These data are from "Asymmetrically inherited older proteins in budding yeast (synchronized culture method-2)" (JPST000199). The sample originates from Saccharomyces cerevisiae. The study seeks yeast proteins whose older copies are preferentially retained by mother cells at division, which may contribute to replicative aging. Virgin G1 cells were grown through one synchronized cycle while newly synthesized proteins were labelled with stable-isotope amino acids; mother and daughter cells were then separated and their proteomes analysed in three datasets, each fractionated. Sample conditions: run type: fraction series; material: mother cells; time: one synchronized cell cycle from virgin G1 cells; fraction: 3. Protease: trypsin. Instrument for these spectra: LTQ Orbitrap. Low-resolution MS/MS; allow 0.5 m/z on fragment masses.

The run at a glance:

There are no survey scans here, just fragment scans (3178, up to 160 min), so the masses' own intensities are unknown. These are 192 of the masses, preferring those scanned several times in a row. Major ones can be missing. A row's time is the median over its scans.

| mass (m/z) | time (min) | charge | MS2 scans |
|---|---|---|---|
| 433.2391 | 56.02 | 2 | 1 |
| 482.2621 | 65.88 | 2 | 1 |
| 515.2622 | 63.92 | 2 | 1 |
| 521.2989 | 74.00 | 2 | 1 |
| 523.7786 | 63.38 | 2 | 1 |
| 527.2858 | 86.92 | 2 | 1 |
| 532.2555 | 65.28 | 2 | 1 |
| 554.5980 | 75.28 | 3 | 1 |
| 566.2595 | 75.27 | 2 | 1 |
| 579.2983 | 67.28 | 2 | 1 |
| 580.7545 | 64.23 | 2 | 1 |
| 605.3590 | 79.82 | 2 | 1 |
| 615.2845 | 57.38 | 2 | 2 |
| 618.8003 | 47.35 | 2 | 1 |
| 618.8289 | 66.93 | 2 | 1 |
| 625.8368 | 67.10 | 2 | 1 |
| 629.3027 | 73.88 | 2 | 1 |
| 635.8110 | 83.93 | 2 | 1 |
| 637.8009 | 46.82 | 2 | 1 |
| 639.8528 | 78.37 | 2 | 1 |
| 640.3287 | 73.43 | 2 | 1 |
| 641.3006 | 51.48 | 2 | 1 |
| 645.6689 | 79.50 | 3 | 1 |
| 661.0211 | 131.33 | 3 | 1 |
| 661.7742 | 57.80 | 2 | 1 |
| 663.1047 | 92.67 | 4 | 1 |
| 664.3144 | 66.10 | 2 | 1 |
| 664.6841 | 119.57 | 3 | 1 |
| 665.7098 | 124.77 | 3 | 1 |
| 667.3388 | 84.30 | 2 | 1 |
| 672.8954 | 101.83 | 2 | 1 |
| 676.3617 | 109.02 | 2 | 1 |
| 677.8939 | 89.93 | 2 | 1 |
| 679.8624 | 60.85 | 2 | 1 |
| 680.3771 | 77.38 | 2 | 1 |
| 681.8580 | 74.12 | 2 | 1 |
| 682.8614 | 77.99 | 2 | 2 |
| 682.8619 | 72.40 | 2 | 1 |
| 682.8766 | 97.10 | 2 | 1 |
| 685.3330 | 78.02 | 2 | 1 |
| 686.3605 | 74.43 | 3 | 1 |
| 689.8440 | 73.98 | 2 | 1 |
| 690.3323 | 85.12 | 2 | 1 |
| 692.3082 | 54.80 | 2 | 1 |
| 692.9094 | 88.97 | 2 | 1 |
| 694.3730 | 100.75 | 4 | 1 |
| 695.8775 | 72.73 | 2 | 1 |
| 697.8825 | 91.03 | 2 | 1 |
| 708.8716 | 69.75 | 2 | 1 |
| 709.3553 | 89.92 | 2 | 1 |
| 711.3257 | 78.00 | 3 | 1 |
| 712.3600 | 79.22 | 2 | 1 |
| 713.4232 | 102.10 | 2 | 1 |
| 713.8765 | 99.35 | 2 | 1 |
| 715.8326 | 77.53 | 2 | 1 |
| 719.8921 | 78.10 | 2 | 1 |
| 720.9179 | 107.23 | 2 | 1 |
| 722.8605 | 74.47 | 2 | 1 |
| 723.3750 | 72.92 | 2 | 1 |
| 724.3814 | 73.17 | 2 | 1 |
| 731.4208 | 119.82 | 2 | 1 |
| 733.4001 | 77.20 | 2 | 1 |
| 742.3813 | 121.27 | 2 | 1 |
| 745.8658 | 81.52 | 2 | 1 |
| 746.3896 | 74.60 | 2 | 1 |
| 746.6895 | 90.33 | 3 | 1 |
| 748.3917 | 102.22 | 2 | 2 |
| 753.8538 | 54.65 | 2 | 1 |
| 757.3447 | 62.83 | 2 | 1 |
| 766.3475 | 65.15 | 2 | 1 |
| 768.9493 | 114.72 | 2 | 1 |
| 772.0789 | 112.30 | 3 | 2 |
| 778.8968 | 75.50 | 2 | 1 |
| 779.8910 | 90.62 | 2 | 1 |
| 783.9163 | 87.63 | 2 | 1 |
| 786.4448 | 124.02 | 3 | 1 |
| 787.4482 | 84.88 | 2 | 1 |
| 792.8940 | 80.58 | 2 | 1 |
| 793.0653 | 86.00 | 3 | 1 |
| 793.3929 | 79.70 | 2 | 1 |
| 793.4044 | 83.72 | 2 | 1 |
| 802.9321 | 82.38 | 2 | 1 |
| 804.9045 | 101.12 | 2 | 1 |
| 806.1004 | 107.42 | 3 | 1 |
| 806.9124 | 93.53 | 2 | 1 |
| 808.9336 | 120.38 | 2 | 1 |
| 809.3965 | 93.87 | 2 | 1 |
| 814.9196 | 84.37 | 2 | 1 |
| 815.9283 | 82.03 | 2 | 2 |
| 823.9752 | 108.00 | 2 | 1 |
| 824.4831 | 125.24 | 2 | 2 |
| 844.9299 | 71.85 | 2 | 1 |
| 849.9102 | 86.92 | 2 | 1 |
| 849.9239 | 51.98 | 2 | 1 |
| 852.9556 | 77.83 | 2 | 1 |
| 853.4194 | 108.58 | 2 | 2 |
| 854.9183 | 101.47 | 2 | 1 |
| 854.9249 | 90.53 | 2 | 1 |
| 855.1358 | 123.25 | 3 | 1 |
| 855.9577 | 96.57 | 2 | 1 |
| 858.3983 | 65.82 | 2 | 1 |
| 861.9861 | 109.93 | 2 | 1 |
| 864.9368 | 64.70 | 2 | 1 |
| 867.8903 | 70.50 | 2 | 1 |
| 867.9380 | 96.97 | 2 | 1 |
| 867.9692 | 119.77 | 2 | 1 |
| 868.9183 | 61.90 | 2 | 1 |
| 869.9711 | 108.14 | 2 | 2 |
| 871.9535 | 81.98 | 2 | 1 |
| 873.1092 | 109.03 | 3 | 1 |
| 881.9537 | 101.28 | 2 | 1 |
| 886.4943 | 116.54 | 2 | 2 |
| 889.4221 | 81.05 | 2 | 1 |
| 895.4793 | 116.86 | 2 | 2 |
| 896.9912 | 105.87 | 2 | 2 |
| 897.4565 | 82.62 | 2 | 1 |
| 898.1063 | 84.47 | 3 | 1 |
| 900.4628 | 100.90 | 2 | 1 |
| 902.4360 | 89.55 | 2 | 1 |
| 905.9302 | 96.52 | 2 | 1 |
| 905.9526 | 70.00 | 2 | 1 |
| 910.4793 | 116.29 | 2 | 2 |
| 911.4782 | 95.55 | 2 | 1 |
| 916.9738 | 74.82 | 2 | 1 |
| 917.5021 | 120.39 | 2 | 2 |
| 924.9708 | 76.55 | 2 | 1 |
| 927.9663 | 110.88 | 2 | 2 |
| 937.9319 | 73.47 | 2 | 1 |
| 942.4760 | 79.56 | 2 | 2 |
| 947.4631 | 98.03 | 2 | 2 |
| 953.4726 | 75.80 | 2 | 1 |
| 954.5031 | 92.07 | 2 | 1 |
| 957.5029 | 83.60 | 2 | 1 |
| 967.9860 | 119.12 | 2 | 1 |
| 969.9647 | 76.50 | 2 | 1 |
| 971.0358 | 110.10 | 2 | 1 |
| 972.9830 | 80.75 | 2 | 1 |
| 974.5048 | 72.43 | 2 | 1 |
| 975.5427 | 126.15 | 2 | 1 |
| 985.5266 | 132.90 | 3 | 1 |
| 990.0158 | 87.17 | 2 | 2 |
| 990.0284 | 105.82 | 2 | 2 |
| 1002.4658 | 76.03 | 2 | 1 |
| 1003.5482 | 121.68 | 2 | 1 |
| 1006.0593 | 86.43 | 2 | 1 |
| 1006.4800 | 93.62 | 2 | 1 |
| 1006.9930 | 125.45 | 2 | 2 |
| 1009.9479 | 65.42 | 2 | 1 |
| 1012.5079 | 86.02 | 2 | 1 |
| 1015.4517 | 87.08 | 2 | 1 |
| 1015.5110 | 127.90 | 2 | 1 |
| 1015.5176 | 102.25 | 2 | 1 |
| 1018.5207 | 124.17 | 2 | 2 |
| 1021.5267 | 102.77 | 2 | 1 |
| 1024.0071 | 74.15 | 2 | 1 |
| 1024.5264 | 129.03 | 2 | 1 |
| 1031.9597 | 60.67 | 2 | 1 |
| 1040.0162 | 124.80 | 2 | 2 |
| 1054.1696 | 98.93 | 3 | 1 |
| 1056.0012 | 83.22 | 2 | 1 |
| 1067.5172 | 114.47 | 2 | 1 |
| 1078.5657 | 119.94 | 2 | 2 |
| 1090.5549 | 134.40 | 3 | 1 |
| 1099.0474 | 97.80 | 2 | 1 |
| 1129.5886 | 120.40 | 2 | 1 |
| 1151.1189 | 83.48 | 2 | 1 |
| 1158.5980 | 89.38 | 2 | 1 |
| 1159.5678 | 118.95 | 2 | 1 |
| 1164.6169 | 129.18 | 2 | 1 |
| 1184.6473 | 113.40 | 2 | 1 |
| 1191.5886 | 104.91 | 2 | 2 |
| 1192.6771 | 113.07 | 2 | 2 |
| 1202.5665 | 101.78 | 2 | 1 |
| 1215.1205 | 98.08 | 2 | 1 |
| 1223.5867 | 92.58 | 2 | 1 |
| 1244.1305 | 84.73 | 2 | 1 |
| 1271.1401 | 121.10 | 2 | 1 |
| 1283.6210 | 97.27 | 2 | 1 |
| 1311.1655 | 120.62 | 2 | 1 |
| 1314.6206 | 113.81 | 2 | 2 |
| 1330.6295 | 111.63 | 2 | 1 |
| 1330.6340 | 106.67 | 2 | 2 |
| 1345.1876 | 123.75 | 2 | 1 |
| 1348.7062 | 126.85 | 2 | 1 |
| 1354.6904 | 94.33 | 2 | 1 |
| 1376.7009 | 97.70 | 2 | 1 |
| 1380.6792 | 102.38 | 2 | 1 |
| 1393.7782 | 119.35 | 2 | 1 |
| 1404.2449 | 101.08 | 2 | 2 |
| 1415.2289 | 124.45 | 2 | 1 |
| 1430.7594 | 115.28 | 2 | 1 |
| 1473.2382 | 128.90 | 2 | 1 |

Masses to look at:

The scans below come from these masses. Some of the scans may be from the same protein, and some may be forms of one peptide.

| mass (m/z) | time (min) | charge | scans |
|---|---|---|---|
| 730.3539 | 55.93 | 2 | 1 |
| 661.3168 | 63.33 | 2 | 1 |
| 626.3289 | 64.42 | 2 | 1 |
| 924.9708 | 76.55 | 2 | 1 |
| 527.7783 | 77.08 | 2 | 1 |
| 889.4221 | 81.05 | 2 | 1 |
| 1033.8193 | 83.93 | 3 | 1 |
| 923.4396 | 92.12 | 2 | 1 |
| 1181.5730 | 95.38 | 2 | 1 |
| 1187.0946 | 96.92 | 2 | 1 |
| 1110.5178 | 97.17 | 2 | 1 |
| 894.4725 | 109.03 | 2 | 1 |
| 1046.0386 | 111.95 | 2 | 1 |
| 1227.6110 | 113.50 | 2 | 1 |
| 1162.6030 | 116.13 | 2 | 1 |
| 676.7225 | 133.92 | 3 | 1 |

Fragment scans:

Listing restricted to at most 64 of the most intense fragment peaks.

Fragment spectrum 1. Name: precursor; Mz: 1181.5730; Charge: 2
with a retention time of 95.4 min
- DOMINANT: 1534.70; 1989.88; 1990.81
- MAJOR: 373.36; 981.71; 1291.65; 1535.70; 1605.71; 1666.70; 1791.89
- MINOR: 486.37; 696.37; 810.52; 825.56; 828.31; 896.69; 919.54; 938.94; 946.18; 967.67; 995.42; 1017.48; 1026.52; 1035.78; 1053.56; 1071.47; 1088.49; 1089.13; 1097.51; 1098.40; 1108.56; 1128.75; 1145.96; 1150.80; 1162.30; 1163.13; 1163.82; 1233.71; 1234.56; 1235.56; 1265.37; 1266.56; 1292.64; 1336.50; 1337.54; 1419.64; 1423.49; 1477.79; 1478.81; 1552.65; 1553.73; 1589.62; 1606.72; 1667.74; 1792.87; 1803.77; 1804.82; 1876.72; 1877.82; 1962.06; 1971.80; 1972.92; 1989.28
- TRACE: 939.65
Assigned peaks: 373.36 y3; 486.37 y4; 696.37 y6; 810.52 y7; 828.31 b8; 896.69 y16(2+); 938.94 b18(2+); 939.65 y8; 946.18 y17(2+); 981.71 y18(2+); 995.42 b19(2+); 1026.52 y9; 1053.56 b10-H2O; 1071.47 b10; 1088.49 y20(2+); 1097.51 y10; 1098.40 y10 13C; 1108.56 b21(2+); 1145.96 y21(2+); 1234.56 y11; 1235.56 y11 13C; 1291.65 y12; 1292.64 y12 13C; 1336.50 b13; 1337.54 b13 13C; 1423.49 b14; 1477.79 y13; 1478.81 y13 13C; 1534.70 y14; 1535.70 y14 13C; 1552.65 b15; 1553.73 b15 13C; 1605.71 y15; 1606.72 y15 13C; 1666.70 b16; 1667.74 b16 13C; 1791.89 y16; 1792.87 y16 13C; 1876.72 b18; 1877.82 b18 13C; 1962.06 y18; 1971.80 b19-H2O; 1989.88 b19; 1990.81 b19 13C
Top hit: ADVDAVWAGWGHASENPLLPEK (secure, 99%)
From: Acetyl-CoA carboxylase (ACC1, Q00955)

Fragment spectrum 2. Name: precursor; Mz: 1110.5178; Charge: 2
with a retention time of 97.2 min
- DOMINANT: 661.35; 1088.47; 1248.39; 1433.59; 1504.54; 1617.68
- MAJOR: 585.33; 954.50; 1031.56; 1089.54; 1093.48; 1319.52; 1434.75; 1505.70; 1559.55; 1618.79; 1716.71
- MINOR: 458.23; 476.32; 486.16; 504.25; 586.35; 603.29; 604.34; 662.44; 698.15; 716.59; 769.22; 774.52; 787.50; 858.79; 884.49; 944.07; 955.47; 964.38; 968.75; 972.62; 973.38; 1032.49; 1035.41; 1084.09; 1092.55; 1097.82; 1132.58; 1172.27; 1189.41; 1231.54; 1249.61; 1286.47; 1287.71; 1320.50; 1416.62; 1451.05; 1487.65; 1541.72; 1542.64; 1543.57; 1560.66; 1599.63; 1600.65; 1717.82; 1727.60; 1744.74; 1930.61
Assigned peaks: 458.23 y3-H2O; 476.32 y3; 486.16 b5-H2O; 504.25 b5; 585.33 b6-H2O; 603.29 b6; 604.34 y4; 661.35 y5; 662.44 y5 13C; 716.59 b7; 769.22 b8-H2O; 774.52 y6; 787.50 b8; 858.79 y15(2+); 884.49 b9-NH3; 944.07 y17(2+); 954.50 b10-H2O; 972.62 b10 or y18(2+); 1031.56 y8; 1032.49 y8 13C; 1088.47 y9; 1089.54 y9 13C; 1132.58 b11; 1189.41 b12; 1231.54 y10-NH3; 1248.39 y10; 1286.47 b13; 1319.52 y11; 1320.50 y11 13C; 1416.62 y12-NH3; 1433.59 y12; 1434.75 y12 13C; 1487.65 y13-NH3; 1504.54 y13; 1505.70 y13 13C; 1541.72 b15-H2O; 1542.64 b15-NH3; 1543.57 b15-NH3 13C; 1559.55 b15; 1560.66 b15 13C; 1617.68 y14; 1618.79 y14 13C; 1716.71 y15; 1717.82 y15 13C; 1727.60 b17-NH3; 1744.74 b17
Top hit: EFGGIVLANAC(cam)GPC(cam)IGQWDR (secure, 99%)
From: Aconitate hydratase, mitochondrial (ACO1, P19414)

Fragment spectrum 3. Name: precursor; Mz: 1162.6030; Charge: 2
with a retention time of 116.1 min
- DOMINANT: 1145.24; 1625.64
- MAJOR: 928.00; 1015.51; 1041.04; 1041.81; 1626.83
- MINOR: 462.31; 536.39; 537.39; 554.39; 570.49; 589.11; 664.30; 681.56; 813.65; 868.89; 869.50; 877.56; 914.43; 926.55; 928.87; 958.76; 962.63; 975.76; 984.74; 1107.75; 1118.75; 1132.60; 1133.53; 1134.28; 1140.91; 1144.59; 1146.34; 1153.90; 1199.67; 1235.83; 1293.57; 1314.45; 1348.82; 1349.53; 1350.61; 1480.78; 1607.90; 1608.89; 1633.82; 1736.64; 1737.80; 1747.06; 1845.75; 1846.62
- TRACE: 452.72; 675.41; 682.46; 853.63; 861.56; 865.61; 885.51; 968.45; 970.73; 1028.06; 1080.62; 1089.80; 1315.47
Assigned peaks: 462.31 y4; 554.39 b5-NH3; 813.65 y14(2+); 869.50 a8; 877.56 y15(2+); 926.55 y8; 928.00 y16(2+); 984.74 y17(2+); 1041.04 y18(2+); 1199.67 y10; 1314.45 y11; 1315.47 y11 13C; 1607.90 y14-H2O; 1625.64 y14; 1626.83 y14 13C; 1633.82 b14-NH3; 1845.75 b16-NH3; 1846.62 b16-NH3 13C
Top hit: QDLLTQPTIDC(cam)LHDLVALMK (secure, 99%)
From: Protein transport protein SEC31 (SEC31, P38968)

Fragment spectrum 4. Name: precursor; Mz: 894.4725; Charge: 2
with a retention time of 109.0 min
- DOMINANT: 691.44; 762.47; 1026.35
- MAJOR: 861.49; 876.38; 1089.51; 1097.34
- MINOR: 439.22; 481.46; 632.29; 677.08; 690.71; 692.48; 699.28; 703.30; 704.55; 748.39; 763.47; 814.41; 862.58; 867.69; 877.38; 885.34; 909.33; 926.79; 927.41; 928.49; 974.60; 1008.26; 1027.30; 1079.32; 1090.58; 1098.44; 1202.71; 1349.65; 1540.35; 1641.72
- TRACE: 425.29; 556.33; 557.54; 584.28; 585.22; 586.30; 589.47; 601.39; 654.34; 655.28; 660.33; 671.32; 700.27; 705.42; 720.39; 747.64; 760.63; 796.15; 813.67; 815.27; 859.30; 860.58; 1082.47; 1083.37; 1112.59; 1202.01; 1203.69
Assigned peaks: 439.22 b3; 671.32 a5; 691.44 y6; 692.48 y6 13C; 699.28 b5; 700.27 b5 13C; 762.47 y7; 763.47 y7 13C; 814.41 b6 or y14(2+); 861.49 y8; 862.58 y8 13C; 885.34 prec-H2O(2+); 909.33 b7-H2O; 927.41 b7; 928.49 b7 13C; 974.60 y9; 1026.35 b8; 1027.30 b8 13C; 1089.51 y10; 1090.58 y10 13C; 1097.34 b9; 1098.44 b9 13C; 1202.71 y11; 1203.69 y11 13C
Top hit: C(cam)DYFIDIVAPINLTK(+6) (secure, 99%)
From: Alpha-1,2-mannosyltransferase ALG9 (ALG9, P53868)

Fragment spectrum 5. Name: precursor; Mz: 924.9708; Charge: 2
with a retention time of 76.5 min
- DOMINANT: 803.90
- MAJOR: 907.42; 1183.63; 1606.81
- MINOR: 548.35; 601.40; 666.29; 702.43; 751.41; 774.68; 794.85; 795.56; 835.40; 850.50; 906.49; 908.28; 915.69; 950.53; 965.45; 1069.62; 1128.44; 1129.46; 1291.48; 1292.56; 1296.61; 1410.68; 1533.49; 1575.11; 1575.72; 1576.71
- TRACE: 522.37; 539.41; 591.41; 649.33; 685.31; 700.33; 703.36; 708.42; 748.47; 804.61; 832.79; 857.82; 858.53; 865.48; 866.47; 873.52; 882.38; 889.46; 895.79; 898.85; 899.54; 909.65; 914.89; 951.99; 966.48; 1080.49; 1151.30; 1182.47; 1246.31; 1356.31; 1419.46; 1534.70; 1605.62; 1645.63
Assigned peaks: 666.29 b6; 803.90 y15(2+); 865.48 a8; 915.69 prec-H2O(2+); 1069.62 y10; 1182.47 b11; 1183.63 y11; 1296.61 y12; 1410.68 y13; 1606.81 y15
Top hit: NQPVNINLDSSITQDGK(+6) (uncertain, 55%)
From: Nucleoporin POM152 (POM152, P39685), if the peptide is right

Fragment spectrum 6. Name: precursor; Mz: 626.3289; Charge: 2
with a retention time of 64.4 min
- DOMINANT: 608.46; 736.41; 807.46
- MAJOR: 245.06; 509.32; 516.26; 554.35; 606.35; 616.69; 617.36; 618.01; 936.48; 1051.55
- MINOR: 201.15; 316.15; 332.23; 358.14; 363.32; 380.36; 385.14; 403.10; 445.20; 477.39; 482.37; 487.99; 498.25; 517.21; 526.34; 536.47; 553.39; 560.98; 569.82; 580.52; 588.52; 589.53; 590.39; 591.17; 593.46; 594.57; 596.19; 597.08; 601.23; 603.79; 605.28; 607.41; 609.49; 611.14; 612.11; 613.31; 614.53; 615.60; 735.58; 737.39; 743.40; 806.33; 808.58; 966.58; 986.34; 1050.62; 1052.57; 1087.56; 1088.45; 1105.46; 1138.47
Assigned peaks: 201.15 b2; 316.15 b3; 380.36 y3; 445.20 b4; 498.25 b5-H2O; 509.32 y4; 516.26 b5; 517.21 b5 13C; 526.34 y9(2+); 560.98 y10-H2O(2+); 569.82 y10(2+); 606.35 y5-NH3; 607.41 y5-NH3 13C; 617.36 prec-H2O(2+); 736.41 y6; 737.39 y6 13C; 743.40 b7; 807.46 y7; 808.58 y7 13C; 936.48 y8; 986.34 b9; 1051.55 y9; 1052.57 y9 13C; 1138.47 y10
Top hit: ISDEAINENLK(+6) (secure, 99%)
From: Myosin-5 (MYO5, Q04439)

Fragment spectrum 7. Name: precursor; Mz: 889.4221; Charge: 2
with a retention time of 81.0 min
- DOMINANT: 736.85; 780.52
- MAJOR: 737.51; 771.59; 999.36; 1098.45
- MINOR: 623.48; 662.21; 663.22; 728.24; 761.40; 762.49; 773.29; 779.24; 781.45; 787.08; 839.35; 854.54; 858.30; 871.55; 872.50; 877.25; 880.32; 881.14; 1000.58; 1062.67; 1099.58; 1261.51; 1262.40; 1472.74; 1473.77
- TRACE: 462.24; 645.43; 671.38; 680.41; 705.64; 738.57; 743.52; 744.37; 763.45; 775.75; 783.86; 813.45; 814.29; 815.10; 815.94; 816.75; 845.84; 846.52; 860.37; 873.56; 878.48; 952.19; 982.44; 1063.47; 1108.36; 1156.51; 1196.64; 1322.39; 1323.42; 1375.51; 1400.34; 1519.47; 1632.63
Assigned peaks: 662.21 b6-H2O; 736.85 y12(2+); 761.40 b7-H2O; 779.24 b7; 780.52 y13(2+); 815.94 y14(2+); 839.35 y7; 880.32 prec-H2O(2+); 982.44 y8-NH3; 999.36 y8; 1098.45 y9; 1099.58 y9 13C; 1261.51 y10; 1262.40 y10 13C; 1375.51 y11; 1472.74 y12; 1473.77 y12 13C
Top hit: FASPNYVC(cam)TDEDILK(+6) (secure, 99%)
From: Guanine nucleotide-binding protein alpha-1 subunit (GPA1, P08539)

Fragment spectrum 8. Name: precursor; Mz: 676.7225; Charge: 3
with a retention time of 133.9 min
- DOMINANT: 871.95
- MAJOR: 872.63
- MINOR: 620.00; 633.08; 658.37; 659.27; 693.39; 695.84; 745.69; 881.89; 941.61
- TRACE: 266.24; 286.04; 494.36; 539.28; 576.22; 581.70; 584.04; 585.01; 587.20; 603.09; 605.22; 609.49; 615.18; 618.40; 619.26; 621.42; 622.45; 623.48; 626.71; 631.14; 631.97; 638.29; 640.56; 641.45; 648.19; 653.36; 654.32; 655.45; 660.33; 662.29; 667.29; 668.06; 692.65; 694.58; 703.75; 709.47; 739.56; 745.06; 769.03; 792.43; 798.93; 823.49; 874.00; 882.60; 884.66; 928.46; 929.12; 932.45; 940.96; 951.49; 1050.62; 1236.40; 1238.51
Assigned peaks: none made
Top hit: no confident match

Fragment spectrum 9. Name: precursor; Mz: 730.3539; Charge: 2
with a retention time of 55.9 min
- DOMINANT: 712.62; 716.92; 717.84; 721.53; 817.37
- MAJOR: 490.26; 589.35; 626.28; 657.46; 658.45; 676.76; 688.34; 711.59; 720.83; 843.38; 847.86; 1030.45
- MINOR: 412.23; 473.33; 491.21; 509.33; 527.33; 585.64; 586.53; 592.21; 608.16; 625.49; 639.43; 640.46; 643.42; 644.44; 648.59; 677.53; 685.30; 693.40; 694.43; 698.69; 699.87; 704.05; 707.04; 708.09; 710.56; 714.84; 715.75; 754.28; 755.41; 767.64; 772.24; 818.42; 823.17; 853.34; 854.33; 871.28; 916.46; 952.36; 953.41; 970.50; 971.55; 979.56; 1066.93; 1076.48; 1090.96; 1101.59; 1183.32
Assigned peaks: 412.23 b5-H2O; 473.33 y4-NH3; 490.26 y4; 491.21 y4 13C; 589.35 y5; 626.28 b7-NH3; 643.42 b7; 644.44 b7 13C; 688.34 y6; 721.53 prec-H2O(2+); 754.28 b8-H2O; 772.24 b8; 817.37 y7; 818.42 y7 13C; 843.38 a9; 853.34 b9-H2O; 871.28 b9; 916.46 y8; 952.36 b10-H2O; 970.50 b10; 971.55 b10 13C; 1030.45 y9; 1101.59 y10
Top hit: AGTEANVEVVNNDK (secure, 99%)
From: Protein HIT1 (HIT1, P46973)

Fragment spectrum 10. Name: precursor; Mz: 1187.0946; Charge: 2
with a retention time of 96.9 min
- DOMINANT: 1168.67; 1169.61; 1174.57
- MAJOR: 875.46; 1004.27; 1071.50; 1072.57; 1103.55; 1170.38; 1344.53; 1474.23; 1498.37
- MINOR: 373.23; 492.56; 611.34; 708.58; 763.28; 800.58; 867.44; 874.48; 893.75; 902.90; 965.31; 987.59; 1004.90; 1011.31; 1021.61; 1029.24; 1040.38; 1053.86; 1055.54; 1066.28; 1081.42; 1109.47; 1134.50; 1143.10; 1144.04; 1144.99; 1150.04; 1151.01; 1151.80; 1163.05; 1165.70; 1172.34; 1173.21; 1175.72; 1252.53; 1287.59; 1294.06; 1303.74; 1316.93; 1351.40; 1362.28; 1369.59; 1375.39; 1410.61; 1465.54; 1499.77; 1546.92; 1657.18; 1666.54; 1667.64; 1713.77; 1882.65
Assigned peaks: 763.28 b8-H2O; 875.46 y9; 1004.27 y10; 1011.31 b10-H2O; 1029.24 b10; 1103.55 y11; 1174.57 y12; 1175.72 y12 13C; 1252.53 b13-H2O; 1287.59 y13; 1344.53 y14; 1369.59 b14; 1498.37 b15
Top hit: GGITDYSSTFGIAVEPIATTASSK (probable, 90%)
From: Cell wall mannoprotein PIR1 (PIR1, Q03178)

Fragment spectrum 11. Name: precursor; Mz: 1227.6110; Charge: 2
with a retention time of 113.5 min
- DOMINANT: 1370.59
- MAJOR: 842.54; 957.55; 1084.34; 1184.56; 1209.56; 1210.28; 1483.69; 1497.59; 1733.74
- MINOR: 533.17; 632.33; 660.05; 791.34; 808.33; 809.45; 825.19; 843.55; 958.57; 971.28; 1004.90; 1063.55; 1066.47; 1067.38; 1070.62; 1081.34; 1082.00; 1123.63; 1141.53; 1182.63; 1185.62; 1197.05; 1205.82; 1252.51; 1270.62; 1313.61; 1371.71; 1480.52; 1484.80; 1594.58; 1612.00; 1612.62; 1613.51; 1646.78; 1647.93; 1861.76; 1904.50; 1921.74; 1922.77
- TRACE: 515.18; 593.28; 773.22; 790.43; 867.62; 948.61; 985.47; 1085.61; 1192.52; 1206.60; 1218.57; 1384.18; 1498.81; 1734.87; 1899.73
Assigned peaks: 515.18 y5-H2O; 533.17 y5; 632.33 y6; 791.34 b7-NH3; 808.33 b7; 842.54 y8; 843.55 y8 13C; 957.55 y9; 958.57 y9 13C; 971.28 b8; 1004.90 y18(2+); 1066.47 b9-H2O; 1070.62 y10; 1082.00 y20-H2O(2+); 1084.34 b9; 1141.53 b10; 1184.56 y11; 1185.62 y11 13C; 1218.57 prec-H2O(2+); 1252.51 b11-H2O; 1270.62 b11; 1313.61 y12; 1370.59 y13; 1371.71 y13 13C; 1480.52 b13-NH3; 1483.69 y14; 1484.80 y14 13C; 1497.59 b13; 1594.58 b14-H2O; 1612.62 b14; 1613.51 b14 13C; 1646.78 y15; 1647.93 y15 13C; 1733.74 y16; 1734.87 y16 13C; 1861.76 y17; 1921.74 b17; 1922.77 b17 13C
Top hit: C(cam)ITAFQSYIGENIDPLVELSGK (secure, 99%)
From: Adenylyl cyclase-associated protein (SRV2, P17555)

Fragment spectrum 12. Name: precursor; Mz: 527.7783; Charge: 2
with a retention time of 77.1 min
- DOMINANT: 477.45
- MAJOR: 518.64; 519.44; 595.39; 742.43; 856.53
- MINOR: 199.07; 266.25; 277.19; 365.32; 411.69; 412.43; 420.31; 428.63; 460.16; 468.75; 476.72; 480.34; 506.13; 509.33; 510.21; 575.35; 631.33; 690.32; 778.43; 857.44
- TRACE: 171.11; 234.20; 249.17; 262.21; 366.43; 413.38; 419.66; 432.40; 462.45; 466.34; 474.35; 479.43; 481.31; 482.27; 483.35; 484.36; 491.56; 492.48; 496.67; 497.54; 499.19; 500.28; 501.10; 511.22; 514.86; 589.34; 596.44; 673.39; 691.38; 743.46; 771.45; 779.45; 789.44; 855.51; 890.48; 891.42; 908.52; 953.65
Assigned peaks: 171.11 a2; 199.07 b2; 249.17 y2-NH3; 266.25 y2; 365.32 y3; 366.43 y3 13C; 460.16 b4; 477.45 y8(2+); 480.34 y4; 481.31 y4 13C; 518.64 prec-H2O(2+); 575.35 b5; 595.39 y5; 596.44 y5 13C; 690.32 b6; 691.38 b6 13C; 742.43 y6; 743.46 y6 13C; 771.45 b7-H2O; 789.44 b7; 856.53 y7; 857.44 y7 13C
Top hit: TPNFDDVLK(+6) (secure, 99%)
From: Cytochrome b-c1 complex subunit Rieske, mitochondrial (RIP1, P08067)

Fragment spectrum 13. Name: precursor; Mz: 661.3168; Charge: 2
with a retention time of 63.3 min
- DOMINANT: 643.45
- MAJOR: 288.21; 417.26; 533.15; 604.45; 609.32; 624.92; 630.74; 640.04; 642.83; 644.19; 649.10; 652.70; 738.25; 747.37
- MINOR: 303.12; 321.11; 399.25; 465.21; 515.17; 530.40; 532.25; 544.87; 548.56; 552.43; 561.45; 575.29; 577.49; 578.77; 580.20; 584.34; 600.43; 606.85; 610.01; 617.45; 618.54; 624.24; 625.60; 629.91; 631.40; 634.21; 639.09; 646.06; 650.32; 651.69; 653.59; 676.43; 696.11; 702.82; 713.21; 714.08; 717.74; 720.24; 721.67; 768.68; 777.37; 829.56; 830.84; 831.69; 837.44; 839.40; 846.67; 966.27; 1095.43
Assigned peaks: 465.21 y4; 552.43 y5; 584.34 b5; 609.32 y6; 652.70 prec-H2O(2+); 713.21 b6; 714.08 b6 13C; 738.25 y7; 829.56 a8; 837.44 y8; 839.40 b8-H2O; 966.27 y9; 1095.43 y10
Top hit: LLEEVEGSC(cam)TGK (secure, 99%)
From: DNA-directed RNA polymerase II subunit RPB7 (RPB7, P34087)

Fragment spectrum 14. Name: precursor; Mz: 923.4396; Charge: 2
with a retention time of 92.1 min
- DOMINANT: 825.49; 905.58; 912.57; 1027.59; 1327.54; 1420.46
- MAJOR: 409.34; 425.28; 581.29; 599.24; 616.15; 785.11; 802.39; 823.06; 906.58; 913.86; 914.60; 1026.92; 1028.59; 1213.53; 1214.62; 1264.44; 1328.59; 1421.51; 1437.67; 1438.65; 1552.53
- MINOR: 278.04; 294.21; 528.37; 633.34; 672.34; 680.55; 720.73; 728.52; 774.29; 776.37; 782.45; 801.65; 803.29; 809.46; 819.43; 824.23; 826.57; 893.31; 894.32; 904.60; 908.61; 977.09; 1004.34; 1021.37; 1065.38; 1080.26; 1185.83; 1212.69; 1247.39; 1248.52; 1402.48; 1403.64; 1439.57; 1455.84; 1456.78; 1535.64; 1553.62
Assigned peaks: 278.04 b2; 528.37 y4; 599.24 y5; 616.15 b5-NH3; 633.34 b5; 728.52 y6 or y12(2+); 785.11 y13(2+); 802.39 b6-NH3; 803.29 b6-NH3 13C; 819.43 b6; 825.49 y7; 826.57 y7 13C; 912.57 y8; 914.60 prec-H2O(2+); 1004.34 b8-NH3; 1021.37 b8; 1027.59 y9; 1028.59 y9 13C; 1213.53 y10; 1214.62 y10 13C; 1247.39 b10; 1327.54 y11; 1328.59 y11 13C; 1455.84 y12; 1456.78 y12 13C
Top hit: YNIQNWDSPEALDFK(+6) (secure, 99%)
From: Nicotinamide riboside kinase (NRK1, P53915)

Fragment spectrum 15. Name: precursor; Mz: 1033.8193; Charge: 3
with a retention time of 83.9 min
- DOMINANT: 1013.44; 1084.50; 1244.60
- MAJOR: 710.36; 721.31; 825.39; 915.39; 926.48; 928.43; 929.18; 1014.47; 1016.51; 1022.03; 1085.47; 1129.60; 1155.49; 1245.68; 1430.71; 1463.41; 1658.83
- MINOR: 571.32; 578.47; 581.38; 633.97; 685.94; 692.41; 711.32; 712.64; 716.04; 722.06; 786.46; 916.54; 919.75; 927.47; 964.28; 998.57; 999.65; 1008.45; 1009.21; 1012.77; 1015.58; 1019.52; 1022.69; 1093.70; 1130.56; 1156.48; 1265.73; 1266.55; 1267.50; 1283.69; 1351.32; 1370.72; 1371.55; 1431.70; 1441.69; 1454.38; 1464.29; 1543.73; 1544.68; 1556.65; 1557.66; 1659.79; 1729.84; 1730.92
Assigned peaks: 571.32 b5; 578.47 y10(2+); 581.38 y4; 685.94 y12(2+); 692.41 y5-H2O; 710.36 y5; 711.32 y5 13C; 716.04 b12(2+); 721.31 y13(2+); 786.46 b7; 825.39 y6; 915.39 b8; 916.54 b8 13C; 926.48 y7; 927.47 y7 13C; 928.43 y16(2+); 998.57 b9-H2O; 999.65 b18-H2O(2+); 1008.45 b18(2+); 1013.44 y8; 1014.47 y8 13C; 1016.51 b9; 1084.50 y9; 1085.47 y9 13C; 1129.60 b10; 1130.56 b10 13C; 1155.49 y10; 1156.48 y10 13C; 1244.60 b11; 1245.68 b11 13C; 1266.55 y11-NH3; 1267.50 y11-NH3 13C; 1283.69 y11; 1351.32 y24(2+); 1370.72 y12; 1371.55 y12 13C; 1430.71 b12; 1431.70 b12 13C; 1441.69 y13; 1454.38 b26-H2O(2+); 1463.41 b26(2+); 1543.73 b13; 1544.68 b13 13C; 1556.65 y14; 1557.66 y14 13C; 1658.83 b14; 1659.79 b14 13C; 1729.84 b15; 1730.92 b15 13C
Top hit: RLETASQETIDWLDASQAASTDEYKDR (secure, 99%)
From: Heat shock protein SSA3 (SSA3, P09435)

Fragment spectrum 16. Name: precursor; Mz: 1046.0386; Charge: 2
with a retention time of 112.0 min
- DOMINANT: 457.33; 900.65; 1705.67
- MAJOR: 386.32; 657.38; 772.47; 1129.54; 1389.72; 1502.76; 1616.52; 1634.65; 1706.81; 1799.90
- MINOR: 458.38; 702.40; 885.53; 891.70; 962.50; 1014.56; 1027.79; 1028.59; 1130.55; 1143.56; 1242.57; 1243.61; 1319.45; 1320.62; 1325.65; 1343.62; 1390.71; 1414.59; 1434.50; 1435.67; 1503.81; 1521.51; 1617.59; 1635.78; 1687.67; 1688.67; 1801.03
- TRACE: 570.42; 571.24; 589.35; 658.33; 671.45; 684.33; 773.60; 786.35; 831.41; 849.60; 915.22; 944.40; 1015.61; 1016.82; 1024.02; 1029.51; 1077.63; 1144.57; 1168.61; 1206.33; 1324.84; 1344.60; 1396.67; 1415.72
Assigned peaks: 386.32 y3; 457.33 y4; 570.42 y5; 589.35 b5; 657.38 y6; 658.33 y6 13C; 684.33 b6-H2O; 702.40 b6; 772.47 y7; 773.60 y7 13C; 831.41 b7-H2O; 849.60 b7; 885.53 y8; 891.70 y16-H2O(2+); 900.65 y16(2+); 944.40 b8-H2O; 962.50 b8; 1014.56 y9; 1015.61 y9 13C; 1077.63 b9; 1129.54 y10; 1130.55 y10 13C; 1242.57 y11; 1243.61 y11 13C; 1319.45 b11; 1320.62 b11 13C; 1389.72 y12; 1390.71 y12 13C; 1434.50 b12; 1435.67 b12 13C; 1502.76 y13; 1634.65 b14; 1635.78 b14 13C; 1687.67 b15-H2O; 1688.67 b15-H2O 13C; 1705.67 b15; 1706.81 b15 13C; 1799.90 y16; 1801.03 y16 13C
Top hit: YQPSIIFIDEIDSIAPNR (secure, 99%)
From: ATPase family gene 2 protein (AFG2, P32794)

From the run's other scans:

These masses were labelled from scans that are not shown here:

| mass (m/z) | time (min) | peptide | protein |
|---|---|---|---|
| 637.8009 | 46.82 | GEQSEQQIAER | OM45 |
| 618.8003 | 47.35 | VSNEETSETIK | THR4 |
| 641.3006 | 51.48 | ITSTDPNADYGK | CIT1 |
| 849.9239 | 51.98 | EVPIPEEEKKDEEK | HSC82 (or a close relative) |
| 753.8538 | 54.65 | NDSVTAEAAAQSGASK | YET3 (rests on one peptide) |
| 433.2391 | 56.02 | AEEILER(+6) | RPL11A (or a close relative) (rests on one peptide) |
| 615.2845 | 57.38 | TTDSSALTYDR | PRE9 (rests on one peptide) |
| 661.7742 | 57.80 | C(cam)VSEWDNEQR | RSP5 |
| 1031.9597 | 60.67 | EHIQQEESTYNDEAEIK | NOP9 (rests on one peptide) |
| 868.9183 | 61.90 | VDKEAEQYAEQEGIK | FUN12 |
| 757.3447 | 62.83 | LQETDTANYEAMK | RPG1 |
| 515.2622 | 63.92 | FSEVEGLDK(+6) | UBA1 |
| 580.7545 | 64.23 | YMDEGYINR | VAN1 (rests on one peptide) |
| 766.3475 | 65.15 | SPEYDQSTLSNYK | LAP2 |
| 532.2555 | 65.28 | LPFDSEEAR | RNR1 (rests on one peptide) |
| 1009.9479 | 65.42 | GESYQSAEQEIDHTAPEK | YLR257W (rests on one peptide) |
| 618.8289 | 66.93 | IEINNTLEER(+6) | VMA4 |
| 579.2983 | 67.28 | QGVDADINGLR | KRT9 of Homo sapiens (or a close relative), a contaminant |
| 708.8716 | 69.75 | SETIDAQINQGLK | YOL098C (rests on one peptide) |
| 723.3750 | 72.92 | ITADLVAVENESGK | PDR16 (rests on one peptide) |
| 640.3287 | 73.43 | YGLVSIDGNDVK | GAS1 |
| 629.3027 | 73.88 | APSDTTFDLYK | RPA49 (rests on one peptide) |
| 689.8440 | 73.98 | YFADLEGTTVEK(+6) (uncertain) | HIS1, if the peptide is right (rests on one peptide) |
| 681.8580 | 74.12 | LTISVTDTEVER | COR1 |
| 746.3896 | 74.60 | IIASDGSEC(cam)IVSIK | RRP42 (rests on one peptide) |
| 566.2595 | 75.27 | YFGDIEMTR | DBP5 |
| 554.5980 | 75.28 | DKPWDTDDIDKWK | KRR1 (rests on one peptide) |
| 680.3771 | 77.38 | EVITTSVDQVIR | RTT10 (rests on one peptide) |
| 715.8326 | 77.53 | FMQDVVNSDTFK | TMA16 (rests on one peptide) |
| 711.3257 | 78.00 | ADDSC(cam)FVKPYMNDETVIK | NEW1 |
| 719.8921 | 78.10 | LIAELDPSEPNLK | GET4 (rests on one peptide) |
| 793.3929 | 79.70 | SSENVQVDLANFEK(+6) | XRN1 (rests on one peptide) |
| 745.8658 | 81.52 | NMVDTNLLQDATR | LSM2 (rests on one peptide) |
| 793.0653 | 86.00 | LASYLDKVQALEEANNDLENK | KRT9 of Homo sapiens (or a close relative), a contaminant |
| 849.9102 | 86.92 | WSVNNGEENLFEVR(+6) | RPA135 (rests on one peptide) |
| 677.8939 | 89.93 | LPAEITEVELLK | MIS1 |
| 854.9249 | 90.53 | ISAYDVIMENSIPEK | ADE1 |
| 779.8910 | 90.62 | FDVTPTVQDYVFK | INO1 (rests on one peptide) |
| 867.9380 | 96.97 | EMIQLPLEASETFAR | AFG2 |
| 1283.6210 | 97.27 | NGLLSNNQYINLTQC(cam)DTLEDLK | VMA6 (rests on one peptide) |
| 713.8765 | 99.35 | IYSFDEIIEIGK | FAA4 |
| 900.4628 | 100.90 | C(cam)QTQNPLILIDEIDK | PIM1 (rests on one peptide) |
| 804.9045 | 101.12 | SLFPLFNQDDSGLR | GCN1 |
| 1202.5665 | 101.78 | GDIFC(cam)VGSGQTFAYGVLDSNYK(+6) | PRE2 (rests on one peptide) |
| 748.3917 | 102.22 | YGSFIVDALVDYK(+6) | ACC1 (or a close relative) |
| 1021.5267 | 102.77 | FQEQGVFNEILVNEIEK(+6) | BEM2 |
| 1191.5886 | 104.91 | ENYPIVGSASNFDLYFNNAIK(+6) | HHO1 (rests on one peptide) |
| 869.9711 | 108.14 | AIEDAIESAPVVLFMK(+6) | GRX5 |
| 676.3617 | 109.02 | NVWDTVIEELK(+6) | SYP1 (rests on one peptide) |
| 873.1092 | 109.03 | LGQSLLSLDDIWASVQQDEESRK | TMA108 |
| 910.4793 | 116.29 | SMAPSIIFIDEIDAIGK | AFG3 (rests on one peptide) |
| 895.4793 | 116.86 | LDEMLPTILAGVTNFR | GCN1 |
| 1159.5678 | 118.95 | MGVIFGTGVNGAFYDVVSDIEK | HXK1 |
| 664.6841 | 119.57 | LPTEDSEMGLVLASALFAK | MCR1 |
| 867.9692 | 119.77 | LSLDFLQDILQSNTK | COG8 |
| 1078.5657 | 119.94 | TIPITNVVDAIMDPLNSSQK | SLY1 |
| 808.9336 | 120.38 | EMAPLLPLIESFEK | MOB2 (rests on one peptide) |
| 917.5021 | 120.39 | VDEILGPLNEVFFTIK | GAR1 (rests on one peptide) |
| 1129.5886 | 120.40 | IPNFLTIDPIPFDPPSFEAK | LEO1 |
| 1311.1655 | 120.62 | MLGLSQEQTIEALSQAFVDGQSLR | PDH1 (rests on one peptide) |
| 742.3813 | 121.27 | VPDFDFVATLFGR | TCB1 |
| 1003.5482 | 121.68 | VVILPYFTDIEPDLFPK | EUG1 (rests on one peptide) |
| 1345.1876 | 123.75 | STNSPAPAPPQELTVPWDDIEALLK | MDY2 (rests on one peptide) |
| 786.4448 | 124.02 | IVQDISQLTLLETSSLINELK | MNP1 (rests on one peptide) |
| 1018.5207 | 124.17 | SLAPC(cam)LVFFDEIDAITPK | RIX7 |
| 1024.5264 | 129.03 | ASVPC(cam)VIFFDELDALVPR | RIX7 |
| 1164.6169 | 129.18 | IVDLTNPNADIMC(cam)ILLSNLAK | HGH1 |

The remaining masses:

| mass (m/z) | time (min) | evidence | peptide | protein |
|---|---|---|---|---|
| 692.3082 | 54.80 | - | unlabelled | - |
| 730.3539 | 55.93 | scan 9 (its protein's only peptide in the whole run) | AGTEANVEVVNNDK | HIT1 (rests on one peptide) |
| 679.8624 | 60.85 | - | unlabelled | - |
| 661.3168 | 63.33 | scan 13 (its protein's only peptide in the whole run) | LLEEVEGSC(cam)TGK | RPB7 (rests on one peptide) |
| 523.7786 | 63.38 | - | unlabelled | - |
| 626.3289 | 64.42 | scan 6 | ISDEAINENLK(+6) | MYO5 |
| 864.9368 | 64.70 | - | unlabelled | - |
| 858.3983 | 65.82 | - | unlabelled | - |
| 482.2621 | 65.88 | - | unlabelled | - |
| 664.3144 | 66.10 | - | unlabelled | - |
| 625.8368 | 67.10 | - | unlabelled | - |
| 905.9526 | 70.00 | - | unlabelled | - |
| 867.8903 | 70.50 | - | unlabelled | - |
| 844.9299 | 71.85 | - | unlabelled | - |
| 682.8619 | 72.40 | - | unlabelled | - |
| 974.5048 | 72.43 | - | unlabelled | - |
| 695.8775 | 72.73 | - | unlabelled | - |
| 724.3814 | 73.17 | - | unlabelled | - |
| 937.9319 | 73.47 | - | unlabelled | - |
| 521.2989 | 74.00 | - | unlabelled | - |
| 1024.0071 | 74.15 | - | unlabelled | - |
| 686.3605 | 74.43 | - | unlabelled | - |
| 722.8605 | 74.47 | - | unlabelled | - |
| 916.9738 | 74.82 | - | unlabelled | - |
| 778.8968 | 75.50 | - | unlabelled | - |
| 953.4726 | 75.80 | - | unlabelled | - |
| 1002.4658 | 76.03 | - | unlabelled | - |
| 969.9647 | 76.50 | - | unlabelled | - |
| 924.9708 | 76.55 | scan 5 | NQPVNINLDSSITQDGK(+6) (uncertain) | POM152, if the peptide is right |
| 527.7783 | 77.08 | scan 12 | TPNFDDVLK(+6) | RIP1 |
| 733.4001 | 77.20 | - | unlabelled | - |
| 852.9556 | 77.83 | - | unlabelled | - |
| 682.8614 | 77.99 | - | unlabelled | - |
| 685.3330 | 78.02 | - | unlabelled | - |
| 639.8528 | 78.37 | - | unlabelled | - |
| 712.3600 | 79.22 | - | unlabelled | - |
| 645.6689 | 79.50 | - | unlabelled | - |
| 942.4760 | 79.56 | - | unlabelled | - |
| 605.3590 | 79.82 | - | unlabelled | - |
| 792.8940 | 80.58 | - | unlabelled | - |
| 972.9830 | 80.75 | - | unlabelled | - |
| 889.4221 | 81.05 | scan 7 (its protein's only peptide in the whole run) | FASPNYVC(cam)TDEDILK(+6) | GPA1 (rests on one peptide) |
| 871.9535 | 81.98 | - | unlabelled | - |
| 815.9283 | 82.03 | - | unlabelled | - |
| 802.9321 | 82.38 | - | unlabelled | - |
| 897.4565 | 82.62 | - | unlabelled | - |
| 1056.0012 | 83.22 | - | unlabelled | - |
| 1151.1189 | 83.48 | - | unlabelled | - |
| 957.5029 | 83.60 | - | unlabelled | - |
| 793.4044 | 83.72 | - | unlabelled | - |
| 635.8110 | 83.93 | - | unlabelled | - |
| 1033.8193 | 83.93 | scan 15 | RLETASQETIDWLDASQAASTDEYKDR | SSA3 |
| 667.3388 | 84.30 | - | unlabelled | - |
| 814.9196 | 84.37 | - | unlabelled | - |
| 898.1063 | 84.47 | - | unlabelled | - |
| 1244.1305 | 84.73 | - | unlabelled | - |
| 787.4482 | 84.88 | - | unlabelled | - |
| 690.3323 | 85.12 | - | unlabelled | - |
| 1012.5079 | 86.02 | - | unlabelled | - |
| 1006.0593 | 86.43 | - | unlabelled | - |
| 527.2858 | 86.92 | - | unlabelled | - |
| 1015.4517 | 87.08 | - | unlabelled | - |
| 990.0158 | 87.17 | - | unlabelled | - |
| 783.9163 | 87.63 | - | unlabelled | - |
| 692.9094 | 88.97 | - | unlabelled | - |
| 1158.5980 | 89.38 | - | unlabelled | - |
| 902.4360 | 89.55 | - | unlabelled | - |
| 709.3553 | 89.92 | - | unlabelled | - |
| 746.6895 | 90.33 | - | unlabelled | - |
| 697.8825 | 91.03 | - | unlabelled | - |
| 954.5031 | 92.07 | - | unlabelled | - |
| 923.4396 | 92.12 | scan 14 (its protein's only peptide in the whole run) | YNIQNWDSPEALDFK(+6) | NRK1 (rests on one peptide) |
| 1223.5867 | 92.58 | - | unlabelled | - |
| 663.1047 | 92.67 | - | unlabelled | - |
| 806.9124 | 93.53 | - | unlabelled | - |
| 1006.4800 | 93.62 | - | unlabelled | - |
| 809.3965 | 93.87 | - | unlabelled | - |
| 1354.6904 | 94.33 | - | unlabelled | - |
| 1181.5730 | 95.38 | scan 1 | ADVDAVWAGWGHASENPLLPEK | ACC1 |
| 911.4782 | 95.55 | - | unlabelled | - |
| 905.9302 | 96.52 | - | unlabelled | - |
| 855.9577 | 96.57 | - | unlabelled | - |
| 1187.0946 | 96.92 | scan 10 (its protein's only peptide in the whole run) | GGITDYSSTFGIAVEPIATTASSK | PIR1 (rests on one peptide) |
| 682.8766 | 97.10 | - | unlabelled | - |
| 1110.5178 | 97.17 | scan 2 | EFGGIVLANAC(cam)GPC(cam)IGQWDR | ACO1 |
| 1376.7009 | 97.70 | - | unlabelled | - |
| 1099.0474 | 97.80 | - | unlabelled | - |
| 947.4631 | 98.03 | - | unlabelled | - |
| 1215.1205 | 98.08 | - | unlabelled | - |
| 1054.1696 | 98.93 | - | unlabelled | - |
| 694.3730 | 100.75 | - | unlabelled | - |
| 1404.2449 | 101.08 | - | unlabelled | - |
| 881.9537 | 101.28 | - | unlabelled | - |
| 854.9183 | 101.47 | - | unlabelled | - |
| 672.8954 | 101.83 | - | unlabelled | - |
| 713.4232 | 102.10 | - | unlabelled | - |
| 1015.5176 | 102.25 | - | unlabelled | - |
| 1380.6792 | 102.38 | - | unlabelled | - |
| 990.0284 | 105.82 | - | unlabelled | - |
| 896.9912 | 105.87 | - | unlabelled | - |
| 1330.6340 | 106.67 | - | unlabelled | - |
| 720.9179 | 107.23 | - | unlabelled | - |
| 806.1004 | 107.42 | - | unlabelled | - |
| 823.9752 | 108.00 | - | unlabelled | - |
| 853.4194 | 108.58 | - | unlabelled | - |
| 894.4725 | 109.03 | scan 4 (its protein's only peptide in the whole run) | C(cam)DYFIDIVAPINLTK(+6) | ALG9 (rests on one peptide) |
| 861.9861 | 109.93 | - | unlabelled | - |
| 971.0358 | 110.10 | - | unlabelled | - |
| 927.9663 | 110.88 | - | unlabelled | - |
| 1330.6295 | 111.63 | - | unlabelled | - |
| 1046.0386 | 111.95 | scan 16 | YQPSIIFIDEIDSIAPNR | AFG2 |
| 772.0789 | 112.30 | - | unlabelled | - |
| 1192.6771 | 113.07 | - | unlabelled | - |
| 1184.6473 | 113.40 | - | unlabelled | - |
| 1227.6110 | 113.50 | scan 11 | C(cam)ITAFQSYIGENIDPLVELSGK | SRV2 |
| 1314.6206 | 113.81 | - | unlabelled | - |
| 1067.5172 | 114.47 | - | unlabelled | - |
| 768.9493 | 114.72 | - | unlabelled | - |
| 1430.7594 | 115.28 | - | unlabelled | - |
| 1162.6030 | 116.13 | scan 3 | QDLLTQPTIDC(cam)LHDLVALMK | SEC31 |
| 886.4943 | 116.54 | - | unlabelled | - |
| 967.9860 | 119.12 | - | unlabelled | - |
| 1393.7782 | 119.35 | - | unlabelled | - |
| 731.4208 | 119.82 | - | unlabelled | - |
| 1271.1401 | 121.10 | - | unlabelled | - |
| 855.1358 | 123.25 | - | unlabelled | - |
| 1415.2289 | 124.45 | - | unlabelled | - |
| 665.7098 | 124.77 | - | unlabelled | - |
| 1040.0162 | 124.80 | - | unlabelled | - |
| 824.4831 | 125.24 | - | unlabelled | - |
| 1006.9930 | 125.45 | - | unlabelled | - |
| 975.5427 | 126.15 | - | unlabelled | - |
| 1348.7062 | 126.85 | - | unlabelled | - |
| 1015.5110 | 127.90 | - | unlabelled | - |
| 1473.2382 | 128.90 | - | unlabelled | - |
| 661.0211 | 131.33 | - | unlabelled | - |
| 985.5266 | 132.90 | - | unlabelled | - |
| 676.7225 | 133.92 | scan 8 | unlabelled | - |
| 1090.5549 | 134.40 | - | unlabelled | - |